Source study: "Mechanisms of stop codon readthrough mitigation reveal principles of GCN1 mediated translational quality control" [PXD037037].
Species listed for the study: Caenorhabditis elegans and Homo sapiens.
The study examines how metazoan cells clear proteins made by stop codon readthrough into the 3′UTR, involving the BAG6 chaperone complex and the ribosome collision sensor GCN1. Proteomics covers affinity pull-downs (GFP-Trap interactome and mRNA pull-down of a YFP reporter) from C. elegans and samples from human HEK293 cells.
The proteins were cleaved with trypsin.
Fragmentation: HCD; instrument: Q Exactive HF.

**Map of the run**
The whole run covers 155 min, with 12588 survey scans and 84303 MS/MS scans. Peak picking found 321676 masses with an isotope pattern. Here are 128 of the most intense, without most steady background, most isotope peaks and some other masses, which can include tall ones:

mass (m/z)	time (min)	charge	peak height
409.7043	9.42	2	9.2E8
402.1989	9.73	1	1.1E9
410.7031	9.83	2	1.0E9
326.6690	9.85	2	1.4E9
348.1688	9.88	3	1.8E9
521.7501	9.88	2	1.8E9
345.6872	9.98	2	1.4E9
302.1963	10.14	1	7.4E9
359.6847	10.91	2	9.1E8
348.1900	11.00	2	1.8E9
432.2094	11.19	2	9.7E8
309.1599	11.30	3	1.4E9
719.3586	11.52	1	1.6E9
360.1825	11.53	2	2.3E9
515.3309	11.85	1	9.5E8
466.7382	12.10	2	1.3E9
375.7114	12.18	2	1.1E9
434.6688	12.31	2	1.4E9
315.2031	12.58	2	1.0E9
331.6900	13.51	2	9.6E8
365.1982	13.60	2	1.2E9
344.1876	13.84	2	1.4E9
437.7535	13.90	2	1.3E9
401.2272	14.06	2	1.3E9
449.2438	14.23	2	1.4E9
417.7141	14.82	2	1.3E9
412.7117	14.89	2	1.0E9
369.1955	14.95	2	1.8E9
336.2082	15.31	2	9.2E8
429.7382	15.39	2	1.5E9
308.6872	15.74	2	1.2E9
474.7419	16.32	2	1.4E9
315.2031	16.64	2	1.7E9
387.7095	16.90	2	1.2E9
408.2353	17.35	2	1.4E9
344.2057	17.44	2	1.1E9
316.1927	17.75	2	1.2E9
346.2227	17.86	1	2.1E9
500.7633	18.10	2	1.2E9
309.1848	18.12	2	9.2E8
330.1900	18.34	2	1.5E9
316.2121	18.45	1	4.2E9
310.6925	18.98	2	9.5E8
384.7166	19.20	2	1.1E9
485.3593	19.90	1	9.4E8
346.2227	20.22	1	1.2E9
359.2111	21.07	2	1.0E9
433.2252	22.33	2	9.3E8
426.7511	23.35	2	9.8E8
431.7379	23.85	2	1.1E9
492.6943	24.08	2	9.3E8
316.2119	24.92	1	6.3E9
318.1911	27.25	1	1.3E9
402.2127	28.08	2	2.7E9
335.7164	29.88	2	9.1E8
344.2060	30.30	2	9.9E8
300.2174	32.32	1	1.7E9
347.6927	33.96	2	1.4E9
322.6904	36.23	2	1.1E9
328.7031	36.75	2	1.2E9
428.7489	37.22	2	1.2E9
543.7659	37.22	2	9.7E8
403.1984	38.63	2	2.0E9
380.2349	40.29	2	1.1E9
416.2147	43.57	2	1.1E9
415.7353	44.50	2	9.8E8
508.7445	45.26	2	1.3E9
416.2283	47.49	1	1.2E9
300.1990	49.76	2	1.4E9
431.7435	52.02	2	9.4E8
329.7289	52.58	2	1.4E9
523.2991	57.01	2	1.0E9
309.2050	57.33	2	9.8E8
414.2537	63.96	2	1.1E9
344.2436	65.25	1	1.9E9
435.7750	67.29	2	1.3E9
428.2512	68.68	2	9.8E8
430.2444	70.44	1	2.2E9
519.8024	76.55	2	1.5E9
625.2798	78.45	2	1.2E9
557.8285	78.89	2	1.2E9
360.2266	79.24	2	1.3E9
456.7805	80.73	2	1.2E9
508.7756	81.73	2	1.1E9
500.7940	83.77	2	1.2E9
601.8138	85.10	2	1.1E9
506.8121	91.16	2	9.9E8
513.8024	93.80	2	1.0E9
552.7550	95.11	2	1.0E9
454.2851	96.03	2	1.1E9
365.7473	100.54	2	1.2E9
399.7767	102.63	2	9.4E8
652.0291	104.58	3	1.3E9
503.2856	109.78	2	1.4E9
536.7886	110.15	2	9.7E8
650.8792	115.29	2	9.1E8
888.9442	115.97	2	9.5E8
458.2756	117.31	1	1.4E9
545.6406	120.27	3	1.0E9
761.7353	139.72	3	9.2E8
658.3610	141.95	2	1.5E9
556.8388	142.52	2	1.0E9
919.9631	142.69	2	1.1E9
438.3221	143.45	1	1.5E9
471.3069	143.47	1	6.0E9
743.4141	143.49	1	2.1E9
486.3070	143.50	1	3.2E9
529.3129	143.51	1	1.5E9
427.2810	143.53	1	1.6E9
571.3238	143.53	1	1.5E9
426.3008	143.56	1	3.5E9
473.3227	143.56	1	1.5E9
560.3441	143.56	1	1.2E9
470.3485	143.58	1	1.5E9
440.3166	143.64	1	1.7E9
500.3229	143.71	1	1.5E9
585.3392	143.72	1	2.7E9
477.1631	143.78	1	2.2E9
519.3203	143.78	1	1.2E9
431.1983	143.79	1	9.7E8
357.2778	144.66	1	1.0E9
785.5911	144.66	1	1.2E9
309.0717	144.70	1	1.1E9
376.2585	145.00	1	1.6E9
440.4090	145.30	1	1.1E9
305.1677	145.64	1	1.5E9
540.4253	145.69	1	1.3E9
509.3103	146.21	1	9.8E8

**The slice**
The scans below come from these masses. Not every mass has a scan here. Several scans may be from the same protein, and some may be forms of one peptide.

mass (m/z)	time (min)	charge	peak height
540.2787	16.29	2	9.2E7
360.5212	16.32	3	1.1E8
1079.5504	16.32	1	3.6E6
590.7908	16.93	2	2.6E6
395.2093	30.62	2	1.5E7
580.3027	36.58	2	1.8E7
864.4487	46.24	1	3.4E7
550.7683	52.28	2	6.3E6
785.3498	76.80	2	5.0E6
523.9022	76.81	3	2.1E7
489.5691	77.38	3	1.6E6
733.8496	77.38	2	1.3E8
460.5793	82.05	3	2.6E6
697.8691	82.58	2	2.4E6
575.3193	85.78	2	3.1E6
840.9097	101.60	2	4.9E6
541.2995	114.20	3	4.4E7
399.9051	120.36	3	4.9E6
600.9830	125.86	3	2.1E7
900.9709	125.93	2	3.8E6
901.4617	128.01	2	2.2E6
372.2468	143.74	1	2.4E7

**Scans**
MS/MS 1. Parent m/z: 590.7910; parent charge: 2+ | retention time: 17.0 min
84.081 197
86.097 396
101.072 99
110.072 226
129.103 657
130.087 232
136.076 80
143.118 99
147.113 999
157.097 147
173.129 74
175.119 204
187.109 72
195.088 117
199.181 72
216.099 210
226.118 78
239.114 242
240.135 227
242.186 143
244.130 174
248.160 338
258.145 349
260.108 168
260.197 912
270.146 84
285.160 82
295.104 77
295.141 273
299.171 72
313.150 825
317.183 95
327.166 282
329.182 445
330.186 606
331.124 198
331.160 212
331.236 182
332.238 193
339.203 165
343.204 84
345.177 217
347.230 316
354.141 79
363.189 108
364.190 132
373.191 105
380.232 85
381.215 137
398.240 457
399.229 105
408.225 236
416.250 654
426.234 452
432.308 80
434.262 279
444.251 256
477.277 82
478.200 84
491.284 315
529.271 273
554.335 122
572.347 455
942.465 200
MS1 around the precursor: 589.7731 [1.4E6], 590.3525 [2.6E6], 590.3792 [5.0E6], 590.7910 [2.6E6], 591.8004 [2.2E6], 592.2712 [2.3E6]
Proposed peptides:
* THGLQDPQER	strong
Ion assignments: y(1) at 175.12 | y(4) at 529.27 | y(8) at 942.47 | b(2) at 239.11 | Imm-L/I at 86.10 | Imm-Q at 101.07 | Imm-H at 110.07

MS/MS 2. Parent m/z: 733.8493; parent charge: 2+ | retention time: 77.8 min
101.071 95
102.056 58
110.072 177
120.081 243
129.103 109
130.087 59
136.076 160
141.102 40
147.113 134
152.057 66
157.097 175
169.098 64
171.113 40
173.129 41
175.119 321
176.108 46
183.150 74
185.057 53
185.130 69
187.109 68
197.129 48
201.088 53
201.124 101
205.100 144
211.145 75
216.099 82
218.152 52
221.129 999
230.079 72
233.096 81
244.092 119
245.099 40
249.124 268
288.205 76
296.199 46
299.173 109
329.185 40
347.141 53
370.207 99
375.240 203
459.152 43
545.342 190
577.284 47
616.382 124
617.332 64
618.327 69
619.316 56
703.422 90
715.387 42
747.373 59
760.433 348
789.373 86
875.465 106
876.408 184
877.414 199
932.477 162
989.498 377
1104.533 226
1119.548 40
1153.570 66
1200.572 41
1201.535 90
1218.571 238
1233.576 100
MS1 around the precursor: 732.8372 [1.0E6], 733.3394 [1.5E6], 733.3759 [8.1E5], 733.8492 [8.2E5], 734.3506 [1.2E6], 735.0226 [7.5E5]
Proposed peptides:
* TMNELSGDLEAER isolated at M+2	strong
Ion assignments: y(1) at 175.12 | y(5) at 617.33 | y(7) at 789.37 | y(8) at 876.41 | y(9) at 989.50 | b(2) at 233.10 | b(3) at 347.14 | b(4)-NH3 at 459.15 | a(2) at 205.10 | Imm-E at 102.06 | y(8) iso1 at 877.41

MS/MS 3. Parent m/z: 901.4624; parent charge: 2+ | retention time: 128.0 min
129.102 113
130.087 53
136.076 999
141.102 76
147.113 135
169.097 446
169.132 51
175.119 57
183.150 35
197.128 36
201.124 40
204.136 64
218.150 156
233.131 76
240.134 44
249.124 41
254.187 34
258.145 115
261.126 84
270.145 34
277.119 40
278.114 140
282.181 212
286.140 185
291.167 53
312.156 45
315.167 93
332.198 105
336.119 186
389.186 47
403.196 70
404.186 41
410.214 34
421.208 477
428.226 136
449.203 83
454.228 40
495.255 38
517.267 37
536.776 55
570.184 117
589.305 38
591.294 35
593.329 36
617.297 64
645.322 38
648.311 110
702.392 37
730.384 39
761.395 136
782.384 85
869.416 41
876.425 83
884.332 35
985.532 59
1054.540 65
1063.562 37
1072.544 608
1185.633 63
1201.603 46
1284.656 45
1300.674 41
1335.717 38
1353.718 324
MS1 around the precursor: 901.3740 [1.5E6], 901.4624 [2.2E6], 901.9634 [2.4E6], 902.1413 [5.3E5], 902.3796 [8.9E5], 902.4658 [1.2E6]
Proposed peptides:
* YN(+0.98)GIPAIPVDIGYHSGK	weak
Ion assignments: y(1) at 147.11 | y(2) at 204.14 | y(3) at 291.17 | y(4) at 428.23 | y(5) at 591.29 | y(6) at 648.31 | y(7) at 761.40 | y(8) at 876.43 | y(10) at 1072.54 | y(10)++ at 536.78 | y(11) at 1185.63 | y(13) at 1353.72 | b(3) at 336.12 | b(4) at 449.20 | b(6) at 617.30 | b(7) at 730.38 | y(1)-H2O at 129.10 | y(1)-NH3 at 130.09 | y(4)-H2O at 410.21 | y(10)-H2O at 1054.54 | y(13)-H2O at 1335.72 | a(4) at 421.21 | PA-CO internal at 141.10 | PA internal at 169.10 | PV-CO internal at 169.13 | PV internal at 197.13 | IPA internal at 282.18 | N(+0.98)GI internal at 286.14 | PVD internal at 312.16 | PAIPVD internal at 593.33 | PVDIGY internal at 645.32 | Imm-Y at 136.08

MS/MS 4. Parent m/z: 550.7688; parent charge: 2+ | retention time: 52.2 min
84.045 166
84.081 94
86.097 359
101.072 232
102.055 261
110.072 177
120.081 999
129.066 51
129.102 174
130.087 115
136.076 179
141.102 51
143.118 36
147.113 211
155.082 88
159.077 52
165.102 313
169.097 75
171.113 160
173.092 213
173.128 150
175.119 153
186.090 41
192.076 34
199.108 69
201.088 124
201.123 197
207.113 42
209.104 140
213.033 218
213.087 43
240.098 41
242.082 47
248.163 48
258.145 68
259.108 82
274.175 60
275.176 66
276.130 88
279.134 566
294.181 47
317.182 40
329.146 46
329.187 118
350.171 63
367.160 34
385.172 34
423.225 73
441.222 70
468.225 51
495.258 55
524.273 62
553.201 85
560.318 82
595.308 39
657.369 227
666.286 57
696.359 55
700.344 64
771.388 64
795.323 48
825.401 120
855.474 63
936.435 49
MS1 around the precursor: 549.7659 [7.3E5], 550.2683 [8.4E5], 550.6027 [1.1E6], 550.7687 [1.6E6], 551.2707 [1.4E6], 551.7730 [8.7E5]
Proposed peptides:
* FQETATFEK	very strong
Ion assignments: y(1) at 147.11 | y(3) at 423.23 | y(4) at 524.27 | y(5) at 595.31 | y(6) at 696.36 | y(7) at 825.40 | y(1)-H2O at 129.10 | y(1)-NH3 at 130.09 | y(2)-H2O at 258.15 | y(8)-NH3 at 936.44 | y(8)-H2O++ at 468.23 | b(2)-NH3 at 259.11 | Imm-E-H2O at 84.05 | Imm-K-NH3 at 84.08 | Imm-Q at 101.07 | Imm-E at 102.06 | Imm-F at 120.08

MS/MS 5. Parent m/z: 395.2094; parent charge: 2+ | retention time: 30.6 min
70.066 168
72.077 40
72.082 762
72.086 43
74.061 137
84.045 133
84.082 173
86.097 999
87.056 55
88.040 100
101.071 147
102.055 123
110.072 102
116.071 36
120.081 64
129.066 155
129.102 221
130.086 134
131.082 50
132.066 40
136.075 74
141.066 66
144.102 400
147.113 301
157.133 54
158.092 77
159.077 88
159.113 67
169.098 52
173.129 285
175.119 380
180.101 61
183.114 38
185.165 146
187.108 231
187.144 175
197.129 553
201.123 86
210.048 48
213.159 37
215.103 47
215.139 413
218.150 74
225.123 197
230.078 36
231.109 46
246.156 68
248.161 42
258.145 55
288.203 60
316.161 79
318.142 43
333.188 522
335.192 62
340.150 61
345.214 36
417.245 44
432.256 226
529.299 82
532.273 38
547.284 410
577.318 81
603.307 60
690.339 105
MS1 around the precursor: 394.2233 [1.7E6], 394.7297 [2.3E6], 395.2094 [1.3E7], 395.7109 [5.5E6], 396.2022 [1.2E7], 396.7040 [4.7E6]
Proposed peptides:
* VSADELR	moderate
* SVADELR	very weak
Ion assignments, assuming the first: y(1) at 175.12 | y(2) at 288.20 | y(3) at 417.25 | y(4) at 532.27 | y(5) at 603.31 | y(6) at 690.34 | b(2) at 187.11 | b(3) at 258.15 | y(1)-NH3 at 158.09 | b(2)-H2O at 169.10 | a(2) at 159.11 | Imm-V at 72.08 | Imm-E-H2O at 84.05 | Imm-L/I at 86.10 | Imm-D at 88.04 | Imm-E at 102.06

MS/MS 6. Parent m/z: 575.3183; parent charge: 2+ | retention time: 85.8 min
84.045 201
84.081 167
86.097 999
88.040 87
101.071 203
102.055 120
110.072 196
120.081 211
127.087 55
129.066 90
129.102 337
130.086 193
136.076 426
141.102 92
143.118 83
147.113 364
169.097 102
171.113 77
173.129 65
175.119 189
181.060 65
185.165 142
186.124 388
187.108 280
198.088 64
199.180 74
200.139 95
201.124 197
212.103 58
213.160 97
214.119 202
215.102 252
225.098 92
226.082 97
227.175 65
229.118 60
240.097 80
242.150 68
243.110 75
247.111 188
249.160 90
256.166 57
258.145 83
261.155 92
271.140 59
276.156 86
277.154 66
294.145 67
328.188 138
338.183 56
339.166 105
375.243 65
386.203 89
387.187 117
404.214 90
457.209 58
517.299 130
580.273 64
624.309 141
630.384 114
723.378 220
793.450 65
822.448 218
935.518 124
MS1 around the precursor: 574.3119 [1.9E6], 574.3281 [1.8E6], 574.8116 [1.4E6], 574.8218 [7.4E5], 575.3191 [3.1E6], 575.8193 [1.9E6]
Proposed peptides:
* DVIVVTANYR	strong
Ion assignments: y(1) at 175.12 | y(2) at 338.18 | y(5) at 624.31 | y(6) at 723.38 | y(7) at 822.45 | b(2) at 215.10 | b(3) at 328.19 | a(1) at 88.04 | a(2) at 187.11 | VTAN internal at 386.20 | Imm-L/I at 86.10 | Imm-Y at 136.08
Another precursor seems to contribute: QNLYLLQEK, 2+, precursor 574.82. Ions: y(1) at 147.11 | b(2) at 243.11 | y(2) at 276.16 | y(3) at 404.21 | y(4) at 517.30 | y(5) at 630.38 | y(6) at 793.45

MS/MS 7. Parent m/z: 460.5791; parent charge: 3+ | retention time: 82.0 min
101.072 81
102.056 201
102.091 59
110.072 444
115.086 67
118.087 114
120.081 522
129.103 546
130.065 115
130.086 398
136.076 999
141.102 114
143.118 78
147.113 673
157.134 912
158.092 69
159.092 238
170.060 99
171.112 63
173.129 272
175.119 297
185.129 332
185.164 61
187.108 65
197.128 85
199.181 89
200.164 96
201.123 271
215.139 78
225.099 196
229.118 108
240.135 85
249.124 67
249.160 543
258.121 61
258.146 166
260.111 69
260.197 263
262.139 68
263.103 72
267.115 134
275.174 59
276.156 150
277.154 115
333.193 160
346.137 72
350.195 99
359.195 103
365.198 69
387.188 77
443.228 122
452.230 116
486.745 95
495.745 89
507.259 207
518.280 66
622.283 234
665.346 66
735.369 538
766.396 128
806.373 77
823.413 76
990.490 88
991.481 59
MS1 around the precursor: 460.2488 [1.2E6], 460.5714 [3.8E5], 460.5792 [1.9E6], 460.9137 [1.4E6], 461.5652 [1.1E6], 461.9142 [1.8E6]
Proposed peptides:
* IYISHTFIEEK	very strong
Ion assignments: y(1) at 147.11 | y(2) at 276.16 | y(4) at 518.28 | y(5) at 665.35 | y(6) at 766.40 | y(7)++ at 452.23 | y(8) at 990.49 | y(8)++ at 495.75 | b(2) at 277.15 | y(1)-H2O at 129.10 | y(1)-NH3 at 130.09 | y(2)-H2O at 258.15 | y(3)-H2O at 387.19 | y(7)-H2O++ at 443.23 | y(8)-H2O++ at 486.75 | a(2) at 249.16 | IS-CO internal at 173.13 | IS internal at 201.12 | SH internal at 225.10 | TF internal at 249.12 | Imm-E at 102.06 | Imm-H at 110.07 | Imm-F at 120.08 | Imm-Y at 136.08

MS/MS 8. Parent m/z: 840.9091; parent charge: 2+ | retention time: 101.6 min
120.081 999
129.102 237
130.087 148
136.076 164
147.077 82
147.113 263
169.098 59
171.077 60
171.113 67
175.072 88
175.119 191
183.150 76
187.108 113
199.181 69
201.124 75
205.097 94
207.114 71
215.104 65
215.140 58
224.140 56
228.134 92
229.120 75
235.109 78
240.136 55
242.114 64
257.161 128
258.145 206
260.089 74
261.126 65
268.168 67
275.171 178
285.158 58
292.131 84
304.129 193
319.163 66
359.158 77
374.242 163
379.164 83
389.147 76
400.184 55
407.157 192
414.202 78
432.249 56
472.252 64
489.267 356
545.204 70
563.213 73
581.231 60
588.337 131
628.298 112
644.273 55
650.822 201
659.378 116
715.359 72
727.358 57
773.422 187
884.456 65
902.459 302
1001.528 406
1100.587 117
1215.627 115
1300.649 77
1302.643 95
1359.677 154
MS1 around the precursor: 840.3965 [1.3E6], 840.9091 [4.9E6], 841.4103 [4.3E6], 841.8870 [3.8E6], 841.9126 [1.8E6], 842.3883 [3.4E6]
Proposed peptides:
* SSFGSDVVENAVDVQK	very strong
Ion assignments: y(1) at 147.11 | y(2) at 275.17 | y(3) at 374.24 | y(4) at 489.27 | y(5) at 588.34 | y(6) at 659.38 | y(7) at 773.42 | y(8) at 902.46 | y(9) at 1001.53 | y(10) at 1100.59 | y(11) at 1215.63 | y(12) at 1302.64 | y(13) at 1359.68 | b(2) at 175.07 | b(4) at 379.16 | b(6) at 581.23 | y(1)-H2O at 129.10 | y(1)-NH3 at 130.09 | y(2)-H2O at 257.16 | y(2)-NH3 at 258.15 | y(8)-H2O at 884.46 | b(3)-H2O at 304.13 | b(6)-H2O at 563.21 | a(2) at 147.08 | AV internal at 171.11 | DV-CO internal at 187.11 | VE-CO internal at 201.12 | FG internal at 205.10 | SF-CO internal at 207.11 | DV internal at 215.10 | VQ internal at 228.13 | VE internal at 229.12 | SF internal at 235.11 | GSD internal at 260.09 | NAV internal at 285.16 | SFG internal at 292.13 | GSDV internal at 359.16 | NAVD internal at 400.18 | FGSD internal at 407.16 | VENA internal at 414.20 | Imm-F at 120.08

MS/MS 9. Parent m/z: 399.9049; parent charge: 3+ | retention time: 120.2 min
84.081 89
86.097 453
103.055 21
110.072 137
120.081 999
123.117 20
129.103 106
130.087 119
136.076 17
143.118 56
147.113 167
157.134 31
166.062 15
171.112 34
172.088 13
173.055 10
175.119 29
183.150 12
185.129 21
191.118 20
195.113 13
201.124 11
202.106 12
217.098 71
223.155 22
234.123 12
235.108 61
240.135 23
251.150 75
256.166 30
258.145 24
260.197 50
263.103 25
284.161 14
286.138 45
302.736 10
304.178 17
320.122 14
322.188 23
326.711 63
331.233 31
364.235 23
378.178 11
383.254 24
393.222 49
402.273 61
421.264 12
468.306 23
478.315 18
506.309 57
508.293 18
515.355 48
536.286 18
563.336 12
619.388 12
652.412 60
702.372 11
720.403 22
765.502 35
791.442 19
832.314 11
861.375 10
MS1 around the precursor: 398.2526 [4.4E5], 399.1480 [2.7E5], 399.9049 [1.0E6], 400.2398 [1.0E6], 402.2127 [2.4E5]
Proposed peptides:
* FDGIIHLAALK	very strong
Ion assignments: y(1) at 147.11 | y(2) at 260.20 | y(3) at 331.23 | y(4) at 402.27 | y(5) at 515.36 | y(6) at 652.41 | y(6)++ at 326.71 | y(7) at 765.50 | y(7)++ at 383.25 | y(9)++ at 468.31 | b(2) at 263.10 | b(3) at 320.12 | y(1)-H2O at 129.10 | y(1)-NH3 at 130.09 | a(2) at 235.11 | GI-CO internal at 143.12 | LA-CO internal at 157.13 | GI internal at 171.11 | DG internal at 173.06 | LA internal at 185.13 | IH-CO internal at 223.16 | IH internal at 251.15 | LAA internal at 256.17 | DGI internal at 286.14 | HLA internal at 322.19 | IIH internal at 364.24 | HLAA internal at 393.22 | Imm-K-NH3 at 84.08 | Imm-L/I at 86.10 | Imm-H at 110.07 | Imm-F at 120.08

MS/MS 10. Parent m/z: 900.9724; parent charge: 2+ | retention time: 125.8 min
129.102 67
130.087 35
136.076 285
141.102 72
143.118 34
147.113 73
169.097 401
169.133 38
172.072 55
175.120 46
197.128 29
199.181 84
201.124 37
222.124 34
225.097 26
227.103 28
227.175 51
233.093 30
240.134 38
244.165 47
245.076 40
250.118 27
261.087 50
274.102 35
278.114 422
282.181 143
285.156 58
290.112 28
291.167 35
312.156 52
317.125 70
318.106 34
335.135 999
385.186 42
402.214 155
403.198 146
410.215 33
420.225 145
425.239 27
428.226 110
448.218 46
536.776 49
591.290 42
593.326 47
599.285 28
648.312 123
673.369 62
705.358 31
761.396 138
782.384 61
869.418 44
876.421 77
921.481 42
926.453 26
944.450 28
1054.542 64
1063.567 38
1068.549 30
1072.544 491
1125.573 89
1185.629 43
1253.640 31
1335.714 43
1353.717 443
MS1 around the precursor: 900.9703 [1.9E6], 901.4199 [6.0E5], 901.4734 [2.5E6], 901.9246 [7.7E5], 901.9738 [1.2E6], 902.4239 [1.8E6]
Proposed peptides:
* YNGIPAIPVDIGYHSGK	very strong
Ion assignments: y(1) at 147.11 | y(3) at 291.17 | y(4) at 428.23 | y(5) at 591.29 | y(6) at 648.31 | y(7) at 761.40 | y(8) at 876.42 | y(10) at 1072.54 | y(10)++ at 536.78 | y(11) at 1185.63 | y(13) at 1353.72 | b(2) at 278.11 | b(3) at 335.14 | b(4) at 448.22 | y(1)-H2O at 129.10 | y(1)-NH3 at 130.09 | y(4)-H2O at 410.22 | y(10)-H2O at 1054.54 | y(13)-H2O at 1335.71 | b(2)-NH3 at 261.09 | b(3)-H2O at 317.13 | b(3)-NH3 at 318.11 | b(6)-NH3 at 599.29 | a(2) at 250.12 | a(4) at 420.23 | PA-CO internal at 141.10 | PA internal at 169.10 | PV-CO internal at 169.13 | NG internal at 172.07 | PV internal at 197.13 | HS internal at 225.10 | IPA internal at 282.18 | NGI internal at 285.16 | PVD internal at 312.16 | IPVD internal at 425.24 | Imm-Y at 136.08
Another precursor seems to contribute: SADEFQGFTFPQTATR, 2+, precursor 901.92. Ions: y(1) at 175.12 | b(3) at 274.10 | y(8) at 921.48 | y(9) at 1068.55 | y(10) at 1125.57

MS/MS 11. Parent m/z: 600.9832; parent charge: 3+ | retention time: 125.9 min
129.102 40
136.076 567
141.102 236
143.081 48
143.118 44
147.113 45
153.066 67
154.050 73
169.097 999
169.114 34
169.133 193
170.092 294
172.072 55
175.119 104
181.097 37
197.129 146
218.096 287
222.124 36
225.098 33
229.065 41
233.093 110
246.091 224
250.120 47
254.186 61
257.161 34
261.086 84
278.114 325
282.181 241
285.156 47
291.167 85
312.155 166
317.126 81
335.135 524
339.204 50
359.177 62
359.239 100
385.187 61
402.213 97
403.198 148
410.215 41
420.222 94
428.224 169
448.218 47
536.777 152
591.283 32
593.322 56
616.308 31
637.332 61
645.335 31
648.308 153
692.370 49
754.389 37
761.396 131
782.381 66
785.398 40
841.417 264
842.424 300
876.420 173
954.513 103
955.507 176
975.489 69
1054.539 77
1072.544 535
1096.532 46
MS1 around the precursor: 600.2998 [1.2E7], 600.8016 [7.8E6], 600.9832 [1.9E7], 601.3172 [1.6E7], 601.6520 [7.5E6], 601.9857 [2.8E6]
Same neutral mass as scan 10, at another charge and at about the same time. Recurring here: that scan's y(3), y(4), y(5), y(6), y(7), y(8), y(10) and y(10)++.
Proposed peptides:
* YNGIPAIPVDIGYHSGK	very strong
Ion assignments: y(1) at 147.11 | y(3) at 291.17 | y(4) at 428.22 | y(5) at 591.28 | y(6) at 648.31 | y(7) at 761.40 | y(8) at 876.42 | y(9) at 975.49 | y(10) at 1072.54 | y(10)++ at 536.78 | y(11)++ at 593.32 | b(2) at 278.11 | b(3) at 335.14 | b(4) at 448.22 | b(6) at 616.31 | y(1)-H2O at 129.10 | y(4)-H2O at 410.22 | y(10)-H2O at 1054.54 | b(2)-NH3 at 261.09 | b(3)-H2O at 317.13 | a(2) at 250.12 | a(4) at 420.22 | IPA internal at 282.18 | NGI internal at 285.16 | PVD internal at 312.16 | GIPA internal at 339.20 | Imm-Y at 136.08
Another precursor seems to contribute: NMIGFYDLAR, 2+, precursor 600.30. Ions: y(1) at 175.12 | b(2) at 246.09 | b(3) at 359.18 | y(3) at 359.24 | y(5) at 637.33 | y(7) at 841.42

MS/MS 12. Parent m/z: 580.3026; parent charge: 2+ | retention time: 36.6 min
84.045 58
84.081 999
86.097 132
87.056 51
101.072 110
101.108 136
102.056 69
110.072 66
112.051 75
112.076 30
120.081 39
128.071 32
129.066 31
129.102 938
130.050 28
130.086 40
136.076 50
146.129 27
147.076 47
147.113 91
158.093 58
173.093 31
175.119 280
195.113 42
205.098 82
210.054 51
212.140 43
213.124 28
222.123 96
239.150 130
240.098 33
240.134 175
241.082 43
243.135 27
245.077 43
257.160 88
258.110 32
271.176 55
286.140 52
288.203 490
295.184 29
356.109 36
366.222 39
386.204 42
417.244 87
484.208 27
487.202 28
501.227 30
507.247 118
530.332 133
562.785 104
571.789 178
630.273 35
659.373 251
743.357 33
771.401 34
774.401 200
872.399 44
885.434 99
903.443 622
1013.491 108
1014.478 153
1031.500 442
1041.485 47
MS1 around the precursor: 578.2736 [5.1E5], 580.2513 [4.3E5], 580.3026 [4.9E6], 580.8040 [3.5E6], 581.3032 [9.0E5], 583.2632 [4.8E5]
Proposed peptides:
* KQEDELEIR	very strong
Ion assignments: y(1) at 175.12 | y(2) at 288.20 | y(3) at 417.24 | y(4) at 530.33 | y(5) at 659.37 | y(6) at 774.40 | y(7) at 903.44 | y(8) at 1031.50 | b(2) at 257.16 | b(3) at 386.20 | b(4) at 501.23 | b(5) at 630.27 | b(6) at 743.36 | b(7) at 872.40 | y(1)-NH3 at 158.09 | y(2)-NH3 at 271.18 | y(7)-H2O at 885.43 | y(8)-H2O at 1013.49 | y(8)-NH3 at 1014.48 | y(8)-H2O++ at 507.25 | b(2)-H2O at 239.15 | b(2)-NH3 at 240.13 | b(4)-NH3 at 484.21 | a(1) at 101.11 | precursor-NH3++ at 571.79 | QE-H2O internal at 240.10 | EL internal at 243.14 | ED internal at 245.08 | QE internal at 258.11 | EDEL internal at 487.20 | Imm-E-H2O at 84.05 | Imm-K-NH3 at 84.08 | Imm-L/I at 86.10 | Imm-Q at 101.07 | Imm-E at 102.06

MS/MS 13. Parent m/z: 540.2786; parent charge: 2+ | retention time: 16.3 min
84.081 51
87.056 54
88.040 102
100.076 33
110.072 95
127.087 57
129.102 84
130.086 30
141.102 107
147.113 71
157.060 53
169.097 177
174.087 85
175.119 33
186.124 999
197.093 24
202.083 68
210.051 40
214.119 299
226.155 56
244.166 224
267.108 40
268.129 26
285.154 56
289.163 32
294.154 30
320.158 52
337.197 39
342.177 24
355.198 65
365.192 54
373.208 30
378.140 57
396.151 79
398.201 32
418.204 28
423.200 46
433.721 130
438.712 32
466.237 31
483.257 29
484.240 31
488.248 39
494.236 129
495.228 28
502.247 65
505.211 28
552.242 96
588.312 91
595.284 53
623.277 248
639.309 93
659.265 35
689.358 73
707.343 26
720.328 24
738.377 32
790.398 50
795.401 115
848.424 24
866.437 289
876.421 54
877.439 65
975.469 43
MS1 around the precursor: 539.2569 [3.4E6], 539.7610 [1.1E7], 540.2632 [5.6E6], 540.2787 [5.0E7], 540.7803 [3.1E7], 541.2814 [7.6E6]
Proposed peptides:
* NVAGVHEEPK	very strong
Ion assignments: y(1) at 147.11 | y(2) at 244.17 | y(3) at 373.21 | y(4) at 502.25 | y(5) at 639.31 | y(5)++ at 320.16 | y(6) at 738.38 | y(7) at 795.40 | y(7)++ at 398.20 | y(8) at 866.44 | y(8)++ at 433.72 | y(9)++ at 483.26 | b(2) at 214.12 | b(3) at 285.15 | b(4) at 342.18 | b(7) at 707.34 | y(1)-H2O at 129.10 | y(1)-NH3 at 130.09 | y(2)-H2O at 226.16 | y(3)-H2O at 355.20 | y(4)-H2O at 484.24 | y(8)-H2O at 848.42 | b(2)-NH3 at 197.09 | b(3)-NH3 at 268.13 | a(1) at 87.06 | a(2) at 186.12 | HE internal at 267.11 | GVH internal at 294.15 | AGVH internal at 365.19 | HEE-H2O internal at 378.14 | HEE internal at 396.15 | GVHE internal at 423.20 | Imm-K-NH3 at 84.08 | Imm-H at 110.07

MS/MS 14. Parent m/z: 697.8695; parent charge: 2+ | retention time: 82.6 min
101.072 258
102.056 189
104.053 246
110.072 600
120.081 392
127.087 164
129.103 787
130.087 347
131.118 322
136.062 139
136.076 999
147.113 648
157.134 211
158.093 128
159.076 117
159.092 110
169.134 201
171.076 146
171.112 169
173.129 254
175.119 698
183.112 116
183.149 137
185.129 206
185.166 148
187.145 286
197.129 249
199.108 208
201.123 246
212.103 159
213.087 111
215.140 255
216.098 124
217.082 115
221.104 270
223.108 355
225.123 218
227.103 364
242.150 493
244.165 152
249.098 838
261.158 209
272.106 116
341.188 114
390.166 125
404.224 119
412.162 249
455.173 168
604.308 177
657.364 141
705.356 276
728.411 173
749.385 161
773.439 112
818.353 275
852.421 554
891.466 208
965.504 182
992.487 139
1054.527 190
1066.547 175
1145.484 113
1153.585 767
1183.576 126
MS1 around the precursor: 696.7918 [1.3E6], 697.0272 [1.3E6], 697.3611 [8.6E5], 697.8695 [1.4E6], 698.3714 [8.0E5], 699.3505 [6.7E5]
Proposed peptides:
* IQSTLFTAETQR	very strong
Ion assignments: y(1) at 175.12 | y(3) at 404.22 | y(5) at 604.31 | y(6) at 705.36 | y(7) at 852.42 | y(8) at 965.50 | y(9) at 1066.55 | y(10) at 1153.59 | b(2) at 242.15 | y(1)-NH3 at 158.09 | b(2)-NH3 at 225.12 | Imm-Q at 101.07 | Imm-E at 102.06 | Imm-F at 120.08

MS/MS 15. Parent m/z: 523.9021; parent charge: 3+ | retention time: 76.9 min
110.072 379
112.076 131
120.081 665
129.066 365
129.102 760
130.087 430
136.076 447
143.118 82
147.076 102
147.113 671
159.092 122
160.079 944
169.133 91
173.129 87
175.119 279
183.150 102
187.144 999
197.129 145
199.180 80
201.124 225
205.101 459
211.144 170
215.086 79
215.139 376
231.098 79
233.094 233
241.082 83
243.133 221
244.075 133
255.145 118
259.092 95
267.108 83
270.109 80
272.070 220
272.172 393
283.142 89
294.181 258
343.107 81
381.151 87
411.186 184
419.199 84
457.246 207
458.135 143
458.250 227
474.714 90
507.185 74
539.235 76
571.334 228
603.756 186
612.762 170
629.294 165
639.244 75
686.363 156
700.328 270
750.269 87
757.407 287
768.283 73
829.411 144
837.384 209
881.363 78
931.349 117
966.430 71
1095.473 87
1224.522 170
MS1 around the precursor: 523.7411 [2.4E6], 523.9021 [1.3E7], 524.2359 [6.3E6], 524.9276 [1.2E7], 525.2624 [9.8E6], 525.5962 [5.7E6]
Proposed peptides:
* MTIEEEHAGDYFK	very strong
Ion assignments: y(1) at 147.11 | y(2) at 294.18 | y(3) at 457.25 | y(5) at 629.29 | y(6) at 700.33 | y(7) at 837.38 | y(7)++ at 419.20 | y(8) at 966.43 | y(9) at 1095.47 | y(10) at 1224.52 | y(10)++ at 612.76 | b(2) at 233.09 | y(1)-H2O at 129.10 | y(1)-NH3 at 130.09 | y(8)-H2O++ at 474.71 | y(9)-H2O++ at 539.24 | y(10)-H2O++ at 603.76 | b(2)-H2O at 215.09 | a(2) at 205.10 | HAGD internal at 381.15 | Imm-H at 110.07 | Imm-F at 120.08 | Imm-Y at 136.08

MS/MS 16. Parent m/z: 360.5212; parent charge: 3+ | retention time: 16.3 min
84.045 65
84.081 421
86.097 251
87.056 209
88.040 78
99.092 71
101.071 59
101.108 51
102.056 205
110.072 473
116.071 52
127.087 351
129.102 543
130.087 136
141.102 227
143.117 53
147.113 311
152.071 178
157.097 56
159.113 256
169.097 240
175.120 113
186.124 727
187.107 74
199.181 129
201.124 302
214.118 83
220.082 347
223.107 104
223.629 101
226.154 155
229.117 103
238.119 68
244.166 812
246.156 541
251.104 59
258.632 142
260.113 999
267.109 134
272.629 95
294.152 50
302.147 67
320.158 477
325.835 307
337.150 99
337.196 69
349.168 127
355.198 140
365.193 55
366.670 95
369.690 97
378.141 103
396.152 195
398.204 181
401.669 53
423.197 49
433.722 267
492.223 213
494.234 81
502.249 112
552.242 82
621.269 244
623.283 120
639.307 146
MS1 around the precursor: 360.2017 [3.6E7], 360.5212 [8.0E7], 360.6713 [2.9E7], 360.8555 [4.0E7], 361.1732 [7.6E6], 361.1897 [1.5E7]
The same neutral mass as scan 13, at another charge and at about the same time. Recurring here: scan 13's b(2), y(1), y(2), y(4), y(5), y(5)++, y(7)++ and y(8)++.
Proposed peptides:
* NVAGVHEEPK	very strong
Ion assignments: y(1) at 147.11 | y(2) at 244.17 | y(3)++ at 187.11 | y(4) at 502.25 | y(5) at 639.31 | y(5)++ at 320.16 | y(6)++ at 369.69 | y(7)++ at 398.20 | y(8)++ at 433.72 | b(2) at 214.12 | y(1)-H2O at 129.10 | y(1)-NH3 at 130.09 | y(2)-H2O at 226.15 | y(3)-H2O at 355.20 | a(1) at 87.06 | a(2) at 186.12 | AGVH internal at 365.19 | HEE-H2O internal at 378.14 | HEE internal at 396.15 | GVHE internal at 423.20 | Imm-E-H2O at 84.05 | Imm-K-NH3 at 84.08 | Imm-K at 101.11 | Imm-E at 102.06 | Imm-H at 110.07

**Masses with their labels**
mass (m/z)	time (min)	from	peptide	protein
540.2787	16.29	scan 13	NVAGVHEEPK	HIG1 domain-containing protein (Q21524)
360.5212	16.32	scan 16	NVAGVHEEPK	HIG1 domain-containing protein (Q21524)
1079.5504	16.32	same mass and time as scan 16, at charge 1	NVAGVHEEPK	HIG1 domain-containing protein (Q21524)
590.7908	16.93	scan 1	THGLQDPQER	swsn-2.2
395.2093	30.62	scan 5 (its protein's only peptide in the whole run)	VSADELR (uncertain)	Major facilitator superfamily (MFS) profile domain-containing protein (Q23012), if the peptide is right (rests on one peptide)
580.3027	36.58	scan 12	KQEDELEIR	suca-1
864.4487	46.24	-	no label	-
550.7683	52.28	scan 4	FQETATFEK	cest-32
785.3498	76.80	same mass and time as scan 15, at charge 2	MTIEEEHAGDYFK	pyk-1
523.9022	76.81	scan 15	MTIEEEHAGDYFK	pyk-1
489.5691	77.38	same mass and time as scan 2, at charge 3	TMNELSGDLEAER isolated at M+2	swsn-2.2
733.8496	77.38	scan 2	TMNELSGDLEAER isolated at M+2	swsn-2.2
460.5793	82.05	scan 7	IYISHTFIEEK	swsn-2.2
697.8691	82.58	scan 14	IQSTLFTAETQR	gba-1
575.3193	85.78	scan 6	DVIVVTANYR	cest-32
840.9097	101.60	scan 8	SSFGSDVVENAVDVQK	cest-32
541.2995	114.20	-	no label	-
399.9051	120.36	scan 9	FDGIIHLAALK	gale-1
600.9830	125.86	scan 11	YNGIPAIPVDIGYHSGK	HIG1 domain-containing protein (Q21524)
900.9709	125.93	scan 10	YNGIPAIPVDIGYHSGK	HIG1 domain-containing protein (Q21524)
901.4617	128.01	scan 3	YN(+0.98)GIPAIPVDIGYHSGK (only a guess)	HIG1 domain-containing protein (Q21524), if the peptide is right
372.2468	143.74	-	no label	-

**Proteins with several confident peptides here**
- Scans 1, 2 and 7: 3 peptides of SWI/SNF chromatin-remodeling accessory subunit 2 (swsn-2.2, O02101). These scans cover residues 113-123, 258-267 and 399-411 of its 449 residues.
- Scans 4, 6 and 8: 3 peptides of Carboxylic ester hydrolase (cest-32, Q95YC4). These scans cover residues 150-159, 283-291 and 352-367 of its 545 residues.
- Scans 10, 11, 13 and 16: 2 peptides of HIG1 domain-containing protein (CELE_M05D6.5, Q21524). These scans cover residues 10-19 and 45-61 of its 143 residues. Scan 3 may belong here too.